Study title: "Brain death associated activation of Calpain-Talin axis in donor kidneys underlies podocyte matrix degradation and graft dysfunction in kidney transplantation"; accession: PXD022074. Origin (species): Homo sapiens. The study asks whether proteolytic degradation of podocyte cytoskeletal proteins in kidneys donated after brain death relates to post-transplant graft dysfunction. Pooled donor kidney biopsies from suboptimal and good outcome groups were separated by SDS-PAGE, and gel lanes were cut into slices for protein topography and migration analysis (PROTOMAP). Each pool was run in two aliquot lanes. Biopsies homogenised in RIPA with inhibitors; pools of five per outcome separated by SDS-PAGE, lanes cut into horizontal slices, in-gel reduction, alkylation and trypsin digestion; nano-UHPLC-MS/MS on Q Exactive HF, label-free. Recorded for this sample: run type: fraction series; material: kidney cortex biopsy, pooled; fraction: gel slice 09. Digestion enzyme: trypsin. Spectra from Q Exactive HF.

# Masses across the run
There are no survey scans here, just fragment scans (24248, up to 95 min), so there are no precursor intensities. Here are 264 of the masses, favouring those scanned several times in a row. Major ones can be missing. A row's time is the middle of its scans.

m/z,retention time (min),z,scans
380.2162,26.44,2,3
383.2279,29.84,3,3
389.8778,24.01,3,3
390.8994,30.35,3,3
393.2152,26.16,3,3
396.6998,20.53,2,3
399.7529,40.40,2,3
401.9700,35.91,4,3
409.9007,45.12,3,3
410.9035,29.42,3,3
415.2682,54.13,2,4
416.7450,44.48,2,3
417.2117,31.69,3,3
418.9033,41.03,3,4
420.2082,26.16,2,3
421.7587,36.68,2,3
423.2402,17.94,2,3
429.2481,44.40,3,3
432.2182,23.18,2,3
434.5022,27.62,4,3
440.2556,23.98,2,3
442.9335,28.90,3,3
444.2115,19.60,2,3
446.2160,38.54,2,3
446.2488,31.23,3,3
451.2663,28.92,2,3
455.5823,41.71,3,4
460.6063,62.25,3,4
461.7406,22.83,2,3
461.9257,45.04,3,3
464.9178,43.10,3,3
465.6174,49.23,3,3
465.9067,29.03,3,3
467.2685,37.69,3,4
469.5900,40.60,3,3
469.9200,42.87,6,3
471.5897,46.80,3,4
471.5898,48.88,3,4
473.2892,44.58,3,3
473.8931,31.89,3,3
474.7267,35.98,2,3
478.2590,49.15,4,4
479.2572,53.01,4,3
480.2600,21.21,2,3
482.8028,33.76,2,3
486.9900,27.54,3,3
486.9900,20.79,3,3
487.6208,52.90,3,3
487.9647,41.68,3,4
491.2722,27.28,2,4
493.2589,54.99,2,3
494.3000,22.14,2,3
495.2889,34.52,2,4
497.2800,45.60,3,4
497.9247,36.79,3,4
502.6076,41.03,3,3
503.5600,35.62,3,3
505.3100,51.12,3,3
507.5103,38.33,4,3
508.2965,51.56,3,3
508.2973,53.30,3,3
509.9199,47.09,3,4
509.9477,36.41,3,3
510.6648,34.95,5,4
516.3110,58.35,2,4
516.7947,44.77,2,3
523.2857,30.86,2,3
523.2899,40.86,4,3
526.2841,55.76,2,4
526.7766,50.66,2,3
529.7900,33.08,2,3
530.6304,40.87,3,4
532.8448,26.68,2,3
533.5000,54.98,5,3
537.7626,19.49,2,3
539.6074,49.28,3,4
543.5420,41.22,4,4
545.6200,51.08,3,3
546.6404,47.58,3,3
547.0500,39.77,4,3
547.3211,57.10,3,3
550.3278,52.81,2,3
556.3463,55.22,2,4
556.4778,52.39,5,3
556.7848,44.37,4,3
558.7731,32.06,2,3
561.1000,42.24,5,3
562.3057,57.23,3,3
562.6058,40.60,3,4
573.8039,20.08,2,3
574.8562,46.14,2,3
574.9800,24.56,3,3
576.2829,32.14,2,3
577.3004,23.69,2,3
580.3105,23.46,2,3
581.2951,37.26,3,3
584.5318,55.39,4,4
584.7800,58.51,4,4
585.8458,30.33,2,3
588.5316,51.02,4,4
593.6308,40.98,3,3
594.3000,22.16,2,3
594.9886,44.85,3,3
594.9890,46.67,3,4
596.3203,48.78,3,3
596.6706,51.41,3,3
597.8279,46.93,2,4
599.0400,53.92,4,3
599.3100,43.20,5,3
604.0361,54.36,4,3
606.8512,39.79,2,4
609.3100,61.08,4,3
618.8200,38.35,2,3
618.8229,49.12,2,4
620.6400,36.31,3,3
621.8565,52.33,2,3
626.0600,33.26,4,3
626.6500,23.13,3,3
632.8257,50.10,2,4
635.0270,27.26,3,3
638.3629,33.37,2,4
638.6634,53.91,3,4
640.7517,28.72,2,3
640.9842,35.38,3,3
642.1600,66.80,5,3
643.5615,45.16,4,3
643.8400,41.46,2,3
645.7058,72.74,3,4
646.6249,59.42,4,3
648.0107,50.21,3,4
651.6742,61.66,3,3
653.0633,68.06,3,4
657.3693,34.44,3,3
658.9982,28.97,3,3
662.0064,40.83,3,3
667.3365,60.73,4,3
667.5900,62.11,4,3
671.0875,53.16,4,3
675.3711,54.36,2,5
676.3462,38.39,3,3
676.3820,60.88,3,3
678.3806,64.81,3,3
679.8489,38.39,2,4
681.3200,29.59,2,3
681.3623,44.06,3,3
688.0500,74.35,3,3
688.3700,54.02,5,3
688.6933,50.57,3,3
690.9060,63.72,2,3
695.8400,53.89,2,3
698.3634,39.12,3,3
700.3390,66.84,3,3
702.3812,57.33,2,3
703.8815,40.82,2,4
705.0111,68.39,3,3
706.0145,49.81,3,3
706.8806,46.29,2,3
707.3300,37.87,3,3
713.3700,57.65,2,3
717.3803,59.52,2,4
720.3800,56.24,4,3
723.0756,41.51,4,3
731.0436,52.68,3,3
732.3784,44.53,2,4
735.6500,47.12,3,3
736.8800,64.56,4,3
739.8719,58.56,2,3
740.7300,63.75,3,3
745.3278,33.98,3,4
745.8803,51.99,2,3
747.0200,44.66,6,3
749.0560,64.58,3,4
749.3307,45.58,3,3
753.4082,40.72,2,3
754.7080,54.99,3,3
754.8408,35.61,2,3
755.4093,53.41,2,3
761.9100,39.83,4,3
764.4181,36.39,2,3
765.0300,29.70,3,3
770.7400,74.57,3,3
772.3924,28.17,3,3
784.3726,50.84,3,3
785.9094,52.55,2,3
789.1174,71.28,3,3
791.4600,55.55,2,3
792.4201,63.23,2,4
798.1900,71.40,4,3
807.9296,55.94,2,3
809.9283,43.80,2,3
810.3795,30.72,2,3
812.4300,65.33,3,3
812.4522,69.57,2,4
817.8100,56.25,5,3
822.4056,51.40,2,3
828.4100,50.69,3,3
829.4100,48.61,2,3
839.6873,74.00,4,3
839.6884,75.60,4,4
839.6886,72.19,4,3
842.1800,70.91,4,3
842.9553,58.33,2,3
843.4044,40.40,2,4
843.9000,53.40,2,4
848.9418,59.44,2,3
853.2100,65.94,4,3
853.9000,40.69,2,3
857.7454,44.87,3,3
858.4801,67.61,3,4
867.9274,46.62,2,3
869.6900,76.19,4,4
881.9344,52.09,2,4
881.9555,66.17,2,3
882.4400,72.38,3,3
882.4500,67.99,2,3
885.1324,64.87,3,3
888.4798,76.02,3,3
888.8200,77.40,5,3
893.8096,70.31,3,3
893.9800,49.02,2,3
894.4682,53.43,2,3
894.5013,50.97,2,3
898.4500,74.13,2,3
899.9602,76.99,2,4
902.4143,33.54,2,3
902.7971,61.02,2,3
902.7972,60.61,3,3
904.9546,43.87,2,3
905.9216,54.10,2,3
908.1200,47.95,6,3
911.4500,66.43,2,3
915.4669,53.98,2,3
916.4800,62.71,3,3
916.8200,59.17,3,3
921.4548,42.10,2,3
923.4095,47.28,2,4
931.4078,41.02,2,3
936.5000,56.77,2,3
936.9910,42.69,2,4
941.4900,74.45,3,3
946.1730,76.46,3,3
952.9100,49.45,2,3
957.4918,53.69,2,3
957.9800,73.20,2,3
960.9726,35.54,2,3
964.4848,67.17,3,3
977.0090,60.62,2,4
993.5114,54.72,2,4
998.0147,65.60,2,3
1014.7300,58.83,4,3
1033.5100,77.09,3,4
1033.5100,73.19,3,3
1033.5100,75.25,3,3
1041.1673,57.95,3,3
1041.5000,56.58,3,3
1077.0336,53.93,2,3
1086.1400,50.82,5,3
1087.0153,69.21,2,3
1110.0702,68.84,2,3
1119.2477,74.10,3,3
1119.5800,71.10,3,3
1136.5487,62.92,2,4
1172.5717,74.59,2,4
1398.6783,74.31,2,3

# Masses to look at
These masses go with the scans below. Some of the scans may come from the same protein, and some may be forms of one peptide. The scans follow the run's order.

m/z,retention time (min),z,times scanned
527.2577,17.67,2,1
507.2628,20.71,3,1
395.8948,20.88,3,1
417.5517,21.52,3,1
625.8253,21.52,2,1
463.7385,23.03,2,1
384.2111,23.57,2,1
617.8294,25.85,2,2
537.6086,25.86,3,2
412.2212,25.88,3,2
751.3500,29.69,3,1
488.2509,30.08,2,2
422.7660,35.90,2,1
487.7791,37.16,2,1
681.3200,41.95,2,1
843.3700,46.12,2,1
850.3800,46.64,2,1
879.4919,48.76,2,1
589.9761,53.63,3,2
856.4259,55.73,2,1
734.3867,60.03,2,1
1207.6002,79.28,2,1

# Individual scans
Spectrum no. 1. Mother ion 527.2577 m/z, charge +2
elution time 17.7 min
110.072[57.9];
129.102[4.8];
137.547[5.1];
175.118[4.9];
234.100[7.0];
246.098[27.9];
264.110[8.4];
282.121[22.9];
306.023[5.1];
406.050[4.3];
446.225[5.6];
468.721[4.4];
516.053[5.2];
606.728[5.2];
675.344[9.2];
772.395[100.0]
Peptide call: GSHPSSTPQR (high)
Assignments: 110.072: immonium H, 175.118: y1, 264.110: b3-H2O, 282.121: b3, 446.225: y8-H2O++, 675.344: y6, 772.395: y7

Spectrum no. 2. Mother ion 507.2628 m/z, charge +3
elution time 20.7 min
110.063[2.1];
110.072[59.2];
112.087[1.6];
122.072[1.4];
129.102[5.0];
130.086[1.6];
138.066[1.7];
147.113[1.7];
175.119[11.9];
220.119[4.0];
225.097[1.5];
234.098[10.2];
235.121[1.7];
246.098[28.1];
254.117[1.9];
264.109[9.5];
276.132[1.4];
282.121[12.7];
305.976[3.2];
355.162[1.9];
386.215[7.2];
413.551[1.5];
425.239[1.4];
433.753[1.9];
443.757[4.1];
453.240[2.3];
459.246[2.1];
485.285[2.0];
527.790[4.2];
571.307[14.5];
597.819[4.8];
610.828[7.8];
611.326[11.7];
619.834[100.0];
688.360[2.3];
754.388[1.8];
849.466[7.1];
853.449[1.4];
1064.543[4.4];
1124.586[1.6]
Peptide call: GSHPSSTPQRVPNR (very high)
Assignments: 110.072: immonium H, 112.087: immonium R-NH3, 175.119: y1, 225.097: int SH, 235.121: int HP, 264.109: b3-H2O, 282.121: b3, 386.215: y3, 425.239: y7-NH3++, 433.753: y7++, 459.246: y12+++, 485.285: y4, 527.790: y9++, 571.307: y10++, 610.828: y11-H2O++, 611.326: y11-NH3++, 619.834: y11++, 688.360: y12++, 849.466: y7-NH3, 1124.586: y10-NH3

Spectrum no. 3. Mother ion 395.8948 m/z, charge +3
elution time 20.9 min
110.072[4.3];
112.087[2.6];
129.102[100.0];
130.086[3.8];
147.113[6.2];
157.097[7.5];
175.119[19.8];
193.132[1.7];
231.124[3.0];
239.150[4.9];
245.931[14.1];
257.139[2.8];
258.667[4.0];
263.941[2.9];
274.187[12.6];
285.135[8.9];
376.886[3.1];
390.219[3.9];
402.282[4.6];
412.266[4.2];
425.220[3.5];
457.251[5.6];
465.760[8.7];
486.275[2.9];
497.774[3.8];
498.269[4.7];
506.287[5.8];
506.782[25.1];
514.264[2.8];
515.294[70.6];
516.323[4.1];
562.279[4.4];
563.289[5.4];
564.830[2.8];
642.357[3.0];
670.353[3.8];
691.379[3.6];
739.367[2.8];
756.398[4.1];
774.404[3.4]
Peptide call: GVVREENKVR (very high)
Assignments: 112.087: immonium R-NH3, 129.102: a2, 157.097: b2, 175.119: y1, 193.132: y3-NH3++, 258.667: y4++, 274.187: y2, 376.886: y9+++, 390.219: parent-NH3+++, 402.282: y3, 412.266: b4, 457.251: y7-NH3++, 465.760: y7++, 497.774: b9-NH3++, 506.287: b9++, 506.782: y8-NH3++, 514.264: int VREE, 515.294: y8++, 516.323: y4, 564.830: y9++, 642.357: a6, 670.353: b6, 756.398: y6-H2O, 774.404: y6

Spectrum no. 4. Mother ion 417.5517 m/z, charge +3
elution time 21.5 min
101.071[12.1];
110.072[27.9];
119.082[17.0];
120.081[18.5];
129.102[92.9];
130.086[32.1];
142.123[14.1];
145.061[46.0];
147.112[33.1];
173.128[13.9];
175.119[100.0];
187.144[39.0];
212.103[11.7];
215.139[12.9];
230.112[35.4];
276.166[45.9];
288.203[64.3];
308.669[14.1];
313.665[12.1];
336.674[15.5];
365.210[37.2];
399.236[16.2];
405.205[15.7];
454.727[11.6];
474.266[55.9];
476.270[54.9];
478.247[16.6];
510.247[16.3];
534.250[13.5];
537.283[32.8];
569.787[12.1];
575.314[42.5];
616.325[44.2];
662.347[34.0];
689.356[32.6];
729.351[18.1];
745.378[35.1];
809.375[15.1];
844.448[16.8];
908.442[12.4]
Peptide call: LTQVM(ox)KEETR (very high)
Assignments: 101.071: immonium Q, 175.119: y1, 187.144: a2, 215.139: b2, 276.166: y2, 405.205: y3, 454.727: y7++, 510.247: y8-NH3++, 534.250: y4, 662.347: y5, 745.378: y6-CH4SO, 809.375: y6, 844.448: y7-CH4SO, 908.442: y7

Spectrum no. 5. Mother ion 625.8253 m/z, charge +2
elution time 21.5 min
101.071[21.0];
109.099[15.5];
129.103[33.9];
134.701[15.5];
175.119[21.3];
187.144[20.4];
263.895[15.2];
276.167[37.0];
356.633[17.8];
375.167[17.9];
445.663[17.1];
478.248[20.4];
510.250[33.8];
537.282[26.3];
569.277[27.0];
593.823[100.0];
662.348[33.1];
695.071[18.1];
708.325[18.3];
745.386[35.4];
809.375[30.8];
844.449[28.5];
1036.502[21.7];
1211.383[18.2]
Same neutral mass as scan 4, at another charge and at about the same time. Shared peaks include scan 4's y1, y2, y5 and y6.
Peptide call: LTQVM(ox)KEETR (very high)
Assignments: 101.071: immonium Q, 175.119: y1, 187.144: a2, 276.167: y2, 375.167: int QVM(ox), 510.250: y8-NH3++, 537.282: y9-CH4SO++, 569.277: y9++, 593.823: parent-CH4SO++, 662.348: y5, 809.375: y6, 844.449: y7-CH4SO, 1036.502: y8

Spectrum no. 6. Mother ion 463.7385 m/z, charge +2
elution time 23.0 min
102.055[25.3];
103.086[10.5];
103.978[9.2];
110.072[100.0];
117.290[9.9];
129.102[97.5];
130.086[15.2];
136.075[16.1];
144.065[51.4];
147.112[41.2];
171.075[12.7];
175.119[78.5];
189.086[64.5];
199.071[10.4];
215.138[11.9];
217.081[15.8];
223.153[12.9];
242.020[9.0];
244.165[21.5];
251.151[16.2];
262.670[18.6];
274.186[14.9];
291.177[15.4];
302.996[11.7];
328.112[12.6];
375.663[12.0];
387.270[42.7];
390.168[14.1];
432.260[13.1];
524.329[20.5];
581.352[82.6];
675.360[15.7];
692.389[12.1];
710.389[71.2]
Peptide call: DTEGHLVR (very high)
Assignments: 102.055: immonium E, 110.072: immonium H, 175.119: y1, 189.086: a2, 199.071: b2-H2O, 217.081: b2, 223.153: int HL-CO, 251.151: int HL, 262.670: y4++, 274.186: y2, 291.177: y5++, 328.112: b3-H2O, 387.270: y3, 524.329: y4, 581.352: y5, 692.389: y6-H2O, 710.389: y6

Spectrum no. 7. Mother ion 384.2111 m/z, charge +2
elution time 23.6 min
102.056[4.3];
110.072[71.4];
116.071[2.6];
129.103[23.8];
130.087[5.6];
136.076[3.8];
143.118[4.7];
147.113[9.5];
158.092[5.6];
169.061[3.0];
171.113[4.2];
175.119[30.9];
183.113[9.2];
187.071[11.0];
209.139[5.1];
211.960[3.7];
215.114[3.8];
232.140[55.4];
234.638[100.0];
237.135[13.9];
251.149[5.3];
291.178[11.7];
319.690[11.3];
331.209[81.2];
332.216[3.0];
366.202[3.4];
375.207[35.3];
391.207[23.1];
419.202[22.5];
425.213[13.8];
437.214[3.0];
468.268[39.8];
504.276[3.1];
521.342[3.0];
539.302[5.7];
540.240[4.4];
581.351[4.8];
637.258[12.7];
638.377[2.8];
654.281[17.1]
Peptide call: EGLHVGR (very high)
Assignments: 102.056: a1, 110.072: immonium H, 143.118: int GL-CO, 158.092: y1-NH3, 169.061: b2-H2O, 171.113: int GL, 175.119: y1, 187.071: b2, 209.139: int HV-CO, 215.114: y2-NH3, 232.140: y2, 234.638: y4++, 237.135: int HV, 251.149: int LH, 291.178: y5++, 319.690: y6++, 331.209: y3, 375.207: parent-H2O++, 419.202: b4-H2O, 437.214: b4, 468.268: y4, 581.351: y5, 638.377: y6

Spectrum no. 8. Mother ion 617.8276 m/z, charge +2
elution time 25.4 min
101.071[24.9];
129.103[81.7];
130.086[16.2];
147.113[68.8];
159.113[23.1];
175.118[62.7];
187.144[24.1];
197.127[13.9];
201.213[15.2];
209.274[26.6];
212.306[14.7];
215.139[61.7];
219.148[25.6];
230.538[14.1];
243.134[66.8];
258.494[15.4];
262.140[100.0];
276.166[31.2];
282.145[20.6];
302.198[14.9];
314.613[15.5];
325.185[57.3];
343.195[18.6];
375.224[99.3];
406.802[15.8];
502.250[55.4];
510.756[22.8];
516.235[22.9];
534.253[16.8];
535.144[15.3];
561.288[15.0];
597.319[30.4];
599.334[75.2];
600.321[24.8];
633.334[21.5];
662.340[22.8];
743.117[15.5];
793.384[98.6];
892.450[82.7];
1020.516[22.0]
Relative to scan 4, the neutral mass is about 15.99 Da lighter. Shared peaks include that scan's b2, y1, y2, y4 and y5. Shifted by that mass: that scan's y6 to 793.384, y7 to 892.450.
Peptide call: LTQVMKEETR (very high)
Assignments: 101.071: immonium Q, 175.118: y1, 187.144: a2, 197.127: b2-H2O, 215.139: b2, 276.166: y2, 325.185: b3-H2O, 343.195: b3, 502.250: y8-NH3++, 510.756: y8++, 516.235: y4-H2O, 534.253: y4, 561.288: y9++, 662.340: y5, 793.384: y6, 892.450: y7, 1020.516: y8

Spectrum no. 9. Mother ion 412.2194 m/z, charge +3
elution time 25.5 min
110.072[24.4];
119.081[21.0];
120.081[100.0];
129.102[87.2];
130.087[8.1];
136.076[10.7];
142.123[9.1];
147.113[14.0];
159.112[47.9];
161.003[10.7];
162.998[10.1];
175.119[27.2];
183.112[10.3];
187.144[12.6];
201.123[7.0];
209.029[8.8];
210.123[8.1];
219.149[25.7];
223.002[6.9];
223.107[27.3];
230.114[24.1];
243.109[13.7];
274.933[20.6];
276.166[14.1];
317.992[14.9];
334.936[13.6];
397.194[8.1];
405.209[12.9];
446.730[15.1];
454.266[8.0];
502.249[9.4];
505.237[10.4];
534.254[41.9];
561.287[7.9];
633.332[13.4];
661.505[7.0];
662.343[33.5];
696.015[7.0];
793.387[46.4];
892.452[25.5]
The same neutral mass as scan 8, in a different charge state and at about the same time. Recurring here: that scan's y1, y2, y4, y5, y6, y7 and y9++.
Peptide call: LTQVMKEETR (very high)
Assignments: 175.119: y1, 187.144: a2, 276.166: y2, 397.194: y6++, 405.209: y3, 446.730: y7++, 502.249: y8-NH3++, 534.254: y4, 561.287: y9++, 662.343: y5, 793.387: y6, 892.452: y7

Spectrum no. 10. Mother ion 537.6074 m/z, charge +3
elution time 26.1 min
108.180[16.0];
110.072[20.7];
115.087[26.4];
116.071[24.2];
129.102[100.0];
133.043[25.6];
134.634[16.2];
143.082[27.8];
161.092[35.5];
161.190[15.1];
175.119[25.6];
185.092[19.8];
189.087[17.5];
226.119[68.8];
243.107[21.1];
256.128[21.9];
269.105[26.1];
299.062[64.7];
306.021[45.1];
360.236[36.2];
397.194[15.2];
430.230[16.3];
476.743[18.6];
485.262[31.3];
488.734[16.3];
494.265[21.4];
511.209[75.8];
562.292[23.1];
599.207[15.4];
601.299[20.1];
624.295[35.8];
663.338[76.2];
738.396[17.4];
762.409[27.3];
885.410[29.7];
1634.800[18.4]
Peptide call: MHNQIPQVTSDGKR (very high)
Assignments: 110.072: immonium H, 175.119: y1, 269.105: b2, 360.236: y3, 485.262: y9-H2O++, 494.265: y9++, 511.209: b4, 562.292: y5, 624.295: b5, 663.338: y6, 762.409: y7

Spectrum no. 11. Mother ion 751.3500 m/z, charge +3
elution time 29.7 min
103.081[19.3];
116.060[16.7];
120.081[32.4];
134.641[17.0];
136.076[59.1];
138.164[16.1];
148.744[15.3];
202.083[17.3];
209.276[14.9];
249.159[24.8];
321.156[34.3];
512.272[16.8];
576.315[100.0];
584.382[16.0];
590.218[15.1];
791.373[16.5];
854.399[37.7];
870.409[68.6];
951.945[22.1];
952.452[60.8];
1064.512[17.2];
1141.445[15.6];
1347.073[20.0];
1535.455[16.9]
Peptide call: SGGFYSAEDADSPPERGQRPK picked at isotope +1 (high)
Assignments: 120.081: immonium F, 136.076: immonium Y, 202.083: b3, 576.315: y10++, 791.373: y14++, 870.409: y16++, 951.945: y17++, 952.452: y17++ isotope

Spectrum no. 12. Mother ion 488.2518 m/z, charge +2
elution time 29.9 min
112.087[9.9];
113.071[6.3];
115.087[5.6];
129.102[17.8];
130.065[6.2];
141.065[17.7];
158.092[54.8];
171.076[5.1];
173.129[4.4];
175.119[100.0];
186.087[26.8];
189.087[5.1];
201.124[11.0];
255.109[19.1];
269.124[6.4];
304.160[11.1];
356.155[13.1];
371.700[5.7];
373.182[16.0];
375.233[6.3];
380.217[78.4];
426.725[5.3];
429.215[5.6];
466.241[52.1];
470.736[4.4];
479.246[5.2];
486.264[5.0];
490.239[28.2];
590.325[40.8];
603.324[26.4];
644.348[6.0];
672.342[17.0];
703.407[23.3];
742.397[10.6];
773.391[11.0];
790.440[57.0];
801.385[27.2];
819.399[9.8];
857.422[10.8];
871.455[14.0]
Peptide call: TDRLWER (high)
Assignments: 112.087: immonium R-NH3, 158.092: y1-NH3, 175.119: y1, 189.087: a2, 304.160: y2, 356.155: b3-NH3, 371.700: y5-NH3++, 373.182: b3, 380.217: y5++, 429.215: y6-NH3++, 479.246: parent-H2O++, 486.264: b4, 490.239: y3, 603.324: y4, 644.348: a5, 672.342: b5, 742.397: y5-NH3, 773.391: a6, 801.385: b6, 857.422: y6-NH3

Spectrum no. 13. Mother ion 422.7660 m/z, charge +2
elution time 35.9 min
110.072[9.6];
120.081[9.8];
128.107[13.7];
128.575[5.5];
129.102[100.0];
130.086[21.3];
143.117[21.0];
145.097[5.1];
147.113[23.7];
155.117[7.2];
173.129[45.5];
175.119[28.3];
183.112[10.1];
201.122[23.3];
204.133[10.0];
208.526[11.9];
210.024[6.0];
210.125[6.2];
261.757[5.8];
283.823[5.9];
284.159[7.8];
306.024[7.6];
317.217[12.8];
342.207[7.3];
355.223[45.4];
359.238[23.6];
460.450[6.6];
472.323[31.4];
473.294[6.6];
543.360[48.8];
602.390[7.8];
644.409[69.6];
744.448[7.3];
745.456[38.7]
Peptide call: VTTALLAR (very high)
Assignments: 173.129: a2, 175.119: y1, 183.112: b2-H2O, 201.122: b2, 284.159: b3-H2O, 342.207: y3-NH3, 359.238: y3, 472.323: y4, 543.360: y5, 644.409: y6, 745.456: y7

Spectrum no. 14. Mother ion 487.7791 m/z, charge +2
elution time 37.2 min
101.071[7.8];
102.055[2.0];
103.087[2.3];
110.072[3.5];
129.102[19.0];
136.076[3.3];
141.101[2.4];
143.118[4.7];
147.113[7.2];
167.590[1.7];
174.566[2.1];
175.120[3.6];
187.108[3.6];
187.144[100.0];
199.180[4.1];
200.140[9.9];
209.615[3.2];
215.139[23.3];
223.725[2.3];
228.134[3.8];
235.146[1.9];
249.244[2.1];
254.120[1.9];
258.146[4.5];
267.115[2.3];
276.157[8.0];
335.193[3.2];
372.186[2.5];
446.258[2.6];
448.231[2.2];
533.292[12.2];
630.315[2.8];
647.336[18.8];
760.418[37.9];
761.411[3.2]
Peptide call: TLLNSGLEK (very high)
Assignments: 102.055: immonium E, 129.102: y1-H2O, 147.113: y1, 187.144: a2, 200.140: int LN-CO, 215.139: b2, 228.134: int LN, 258.146: y2-H2O, 276.157: y2, 372.186: int LNSG, 446.258: y4, 533.292: y5, 630.315: y6-NH3, 647.336: y6, 760.418: y7

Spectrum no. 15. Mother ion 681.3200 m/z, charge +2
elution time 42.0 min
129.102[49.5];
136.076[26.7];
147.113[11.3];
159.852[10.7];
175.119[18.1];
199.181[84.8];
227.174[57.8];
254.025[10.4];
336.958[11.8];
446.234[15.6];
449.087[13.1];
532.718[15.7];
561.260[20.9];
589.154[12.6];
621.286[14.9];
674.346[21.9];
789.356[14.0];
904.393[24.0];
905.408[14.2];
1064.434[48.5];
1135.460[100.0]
Peptide call: ILAC(cam)DDLDEAAR (very high)
Assignments: 175.119: y1, 199.181: a2, 227.174: b2, 446.234: y4, 532.718: y9++, 561.260: y5, 674.346: y6, 904.393: y8, 1064.434: y9, 1135.460: y10

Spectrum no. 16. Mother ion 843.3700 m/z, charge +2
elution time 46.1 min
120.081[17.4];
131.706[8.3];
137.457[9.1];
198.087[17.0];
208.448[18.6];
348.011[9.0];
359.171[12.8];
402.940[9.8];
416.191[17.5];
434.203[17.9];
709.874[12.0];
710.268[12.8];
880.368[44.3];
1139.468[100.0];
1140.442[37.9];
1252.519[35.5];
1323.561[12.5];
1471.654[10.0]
Peptide call: GSAFAIGSDGLC(cam)C(cam)QSR (high)
Assignments: 120.081: immonium F, 198.087: b3-H2O, 416.191: b5-H2O, 434.203: b5, 710.268: y5, 880.368: y7, 1139.468: y10, 1252.519: y11, 1323.561: y12

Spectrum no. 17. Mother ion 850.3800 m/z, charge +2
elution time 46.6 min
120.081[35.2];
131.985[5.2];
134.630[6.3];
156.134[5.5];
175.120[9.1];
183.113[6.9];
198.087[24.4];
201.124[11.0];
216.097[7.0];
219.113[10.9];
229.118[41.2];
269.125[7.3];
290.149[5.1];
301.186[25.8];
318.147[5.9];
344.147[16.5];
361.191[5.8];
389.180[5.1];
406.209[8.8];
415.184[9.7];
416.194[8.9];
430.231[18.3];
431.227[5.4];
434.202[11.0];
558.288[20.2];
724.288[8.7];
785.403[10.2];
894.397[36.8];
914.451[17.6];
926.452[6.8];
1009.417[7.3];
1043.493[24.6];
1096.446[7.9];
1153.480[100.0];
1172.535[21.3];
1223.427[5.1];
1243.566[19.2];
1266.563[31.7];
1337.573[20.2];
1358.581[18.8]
Compared with scan 16, this peptide measures about 14.02 Da heavier. Recurring here: that scan's b5. Shifted by that mass: scan 16's y5 to 724.288, y7 to 894.397, y10 to 1153.480, y11 to 1266.563, y12 to 1337.573.
Peptide call: GSAFAIGSDGLC(pam)C(cam)QSR (moderate)
Assignments: 120.081: immonium F, 175.120: y1, 198.087: b3-H2O, 216.097: b3, 219.113: int AF, 290.149: int AFA, 406.209: a5, 416.194: b5-H2O, 434.202: b5, 724.288: y5, 894.397: y7, 1009.417: y8, 1096.446: y9, 1153.480: y10, 1266.563: y11, 1337.573: y12

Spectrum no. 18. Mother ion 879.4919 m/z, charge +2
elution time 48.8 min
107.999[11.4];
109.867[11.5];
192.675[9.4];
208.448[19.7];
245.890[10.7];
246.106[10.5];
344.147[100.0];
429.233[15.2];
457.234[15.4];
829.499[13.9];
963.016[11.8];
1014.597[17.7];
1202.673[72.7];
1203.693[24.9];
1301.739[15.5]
Peptide call: LDDLVSTGKLNLSQVR (high)
Assignments: 246.106: int STG, 344.147: b3, 429.233: a4, 457.234: b4, 829.499: y7, 1014.597: y9, 1202.673: y11, 1301.739: y12

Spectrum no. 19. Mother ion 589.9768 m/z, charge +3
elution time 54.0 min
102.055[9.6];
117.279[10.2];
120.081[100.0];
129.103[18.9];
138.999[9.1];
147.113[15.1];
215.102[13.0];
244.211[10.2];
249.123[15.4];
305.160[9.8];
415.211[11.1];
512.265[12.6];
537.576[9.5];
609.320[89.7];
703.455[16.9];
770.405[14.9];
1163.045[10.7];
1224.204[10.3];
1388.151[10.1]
Peptide call: N(deam)GKDLGLAFEIPPHMK (high)
Assignments: 102.055: immonium E, 120.081: immonium F, 129.103: y1-H2O, 147.113: y1, 305.160: y5++, 415.211: y3, 512.265: y4, 609.320: y5, 770.405: b8

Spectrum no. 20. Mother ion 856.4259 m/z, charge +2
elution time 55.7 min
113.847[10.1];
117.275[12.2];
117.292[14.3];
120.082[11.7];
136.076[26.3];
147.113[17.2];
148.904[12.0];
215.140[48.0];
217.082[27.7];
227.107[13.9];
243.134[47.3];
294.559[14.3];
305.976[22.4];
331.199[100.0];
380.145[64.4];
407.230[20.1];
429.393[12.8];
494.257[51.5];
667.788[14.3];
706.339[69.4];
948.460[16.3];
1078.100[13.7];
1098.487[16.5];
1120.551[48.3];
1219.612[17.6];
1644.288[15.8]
Peptide call: SEYLVTALEPDSPYK (very high)
Assignments: 136.076: immonium Y, 147.113: y1, 215.140: int LE-CO, 217.082: b2, 243.134: int LE, 380.145: b3, 407.230: y3, 494.257: y4, 706.339: y6, 948.460: y8, 1120.551: y10, 1219.612: y11

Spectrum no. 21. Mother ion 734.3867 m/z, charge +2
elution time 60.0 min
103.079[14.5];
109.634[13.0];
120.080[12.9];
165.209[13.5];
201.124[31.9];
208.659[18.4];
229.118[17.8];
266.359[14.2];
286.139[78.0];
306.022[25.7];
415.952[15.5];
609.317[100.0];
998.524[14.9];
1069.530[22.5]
Peptide call: DLGLAFEIPPHMK (high)
Assignments: 120.080: immonium F, 201.124: a2, 229.118: b2, 286.139: b3, 609.317: y5, 998.524: y8

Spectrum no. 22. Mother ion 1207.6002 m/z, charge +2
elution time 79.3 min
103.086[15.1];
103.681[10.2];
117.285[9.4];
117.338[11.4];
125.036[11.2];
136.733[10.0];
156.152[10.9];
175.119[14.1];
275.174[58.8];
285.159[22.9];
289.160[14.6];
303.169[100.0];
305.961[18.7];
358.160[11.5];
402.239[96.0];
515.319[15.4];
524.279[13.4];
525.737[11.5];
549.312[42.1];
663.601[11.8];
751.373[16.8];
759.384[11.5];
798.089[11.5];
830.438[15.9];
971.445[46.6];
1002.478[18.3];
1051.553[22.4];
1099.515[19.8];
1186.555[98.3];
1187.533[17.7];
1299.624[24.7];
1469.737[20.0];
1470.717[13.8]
Peptide call: (ac)-FLVLDEADGLLSQGYSDFINR (high)
Assignments: 175.119: y1, 275.174: a2, 285.159: b2-H2O, 289.160: y2, 303.169: b2, 358.160: int LDE, 402.239: b3, 515.319: b4, 549.312: y4, 751.373: y6, 759.384: b6, 830.438: b7, 971.445: y8, 1002.478: b9, 1099.515: y9, 1186.555: y10, 1299.624: y11, 1469.737: y13

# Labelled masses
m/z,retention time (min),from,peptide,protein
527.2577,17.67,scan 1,GSHPSSTPQR,SPATA20
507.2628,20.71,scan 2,GSHPSSTPQRVPNR,SPATA20
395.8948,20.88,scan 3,GVVREENKVR,MISP
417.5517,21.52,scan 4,LTQVM(ox)KEETR,RINT1
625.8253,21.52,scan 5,LTQVM(ox)KEETR,RINT1
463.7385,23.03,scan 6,DTEGHLVR,PDZK1
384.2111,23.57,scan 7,EGLHVGR,MISP
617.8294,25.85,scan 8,LTQVMKEETR,RINT1
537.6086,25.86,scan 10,MHNQIPQVTSDGKR,DDX1
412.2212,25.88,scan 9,LTQVMKEETR,RINT1
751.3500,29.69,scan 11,SGGFYSAEDADSPPERGQRPK picked at isotope +1,SPATA20
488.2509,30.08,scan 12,TDRLWER,DDX1
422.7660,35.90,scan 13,VTTALLAR,SPATA20
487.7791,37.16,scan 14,TLLNSGLEK,SPATA20
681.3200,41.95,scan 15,ILAC(cam)DDLDEAAR,SUCLA2
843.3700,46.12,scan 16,GSAFAIGSDGLC(cam)C(cam)QSR,DDX1
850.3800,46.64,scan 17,GSAFAIGSDGLC(pam)C(cam)QSR (uncertain),"DDX1, if the peptide is right"
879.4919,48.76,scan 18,LDDLVSTGKLNLSQVR,DDX1
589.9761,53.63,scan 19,N(deam)GKDLGLAFEIPPHMK,DDX1
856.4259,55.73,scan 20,SEYLVTALEPDSPYK,FLRT3
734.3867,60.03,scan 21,DLGLAFEIPPHMK,DDX1
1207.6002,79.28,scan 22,(ac)-FLVLDEADGLLSQGYSDFINR,DDX1

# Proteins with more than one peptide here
- Scans 1, 2, 11, 13 and 14: 5 peptides of Spermatogenesis-associated protein 20 (SPATA20, Q8TB22). These scans cover residues 51-64, 219-226, 376-396 and 479-487 of its 786 residues.
- Scans 3 and 7: 2 peptides of Mitotic interactor and substrate of PLK1 (MISP, Q8IVT2). These scans cover residues 253-262 and 368-374 of its 679 residues.
- Scans 10, 12, 16, 18, 19, 21 and 22: 7 peptides of ATP-dependent RNA helicase DDX1 (DDX1, Q92499). These scans cover residues 99-114, 208-223, 350-400 and 452-458 of its 740 residues. Scan 17 may belong here too.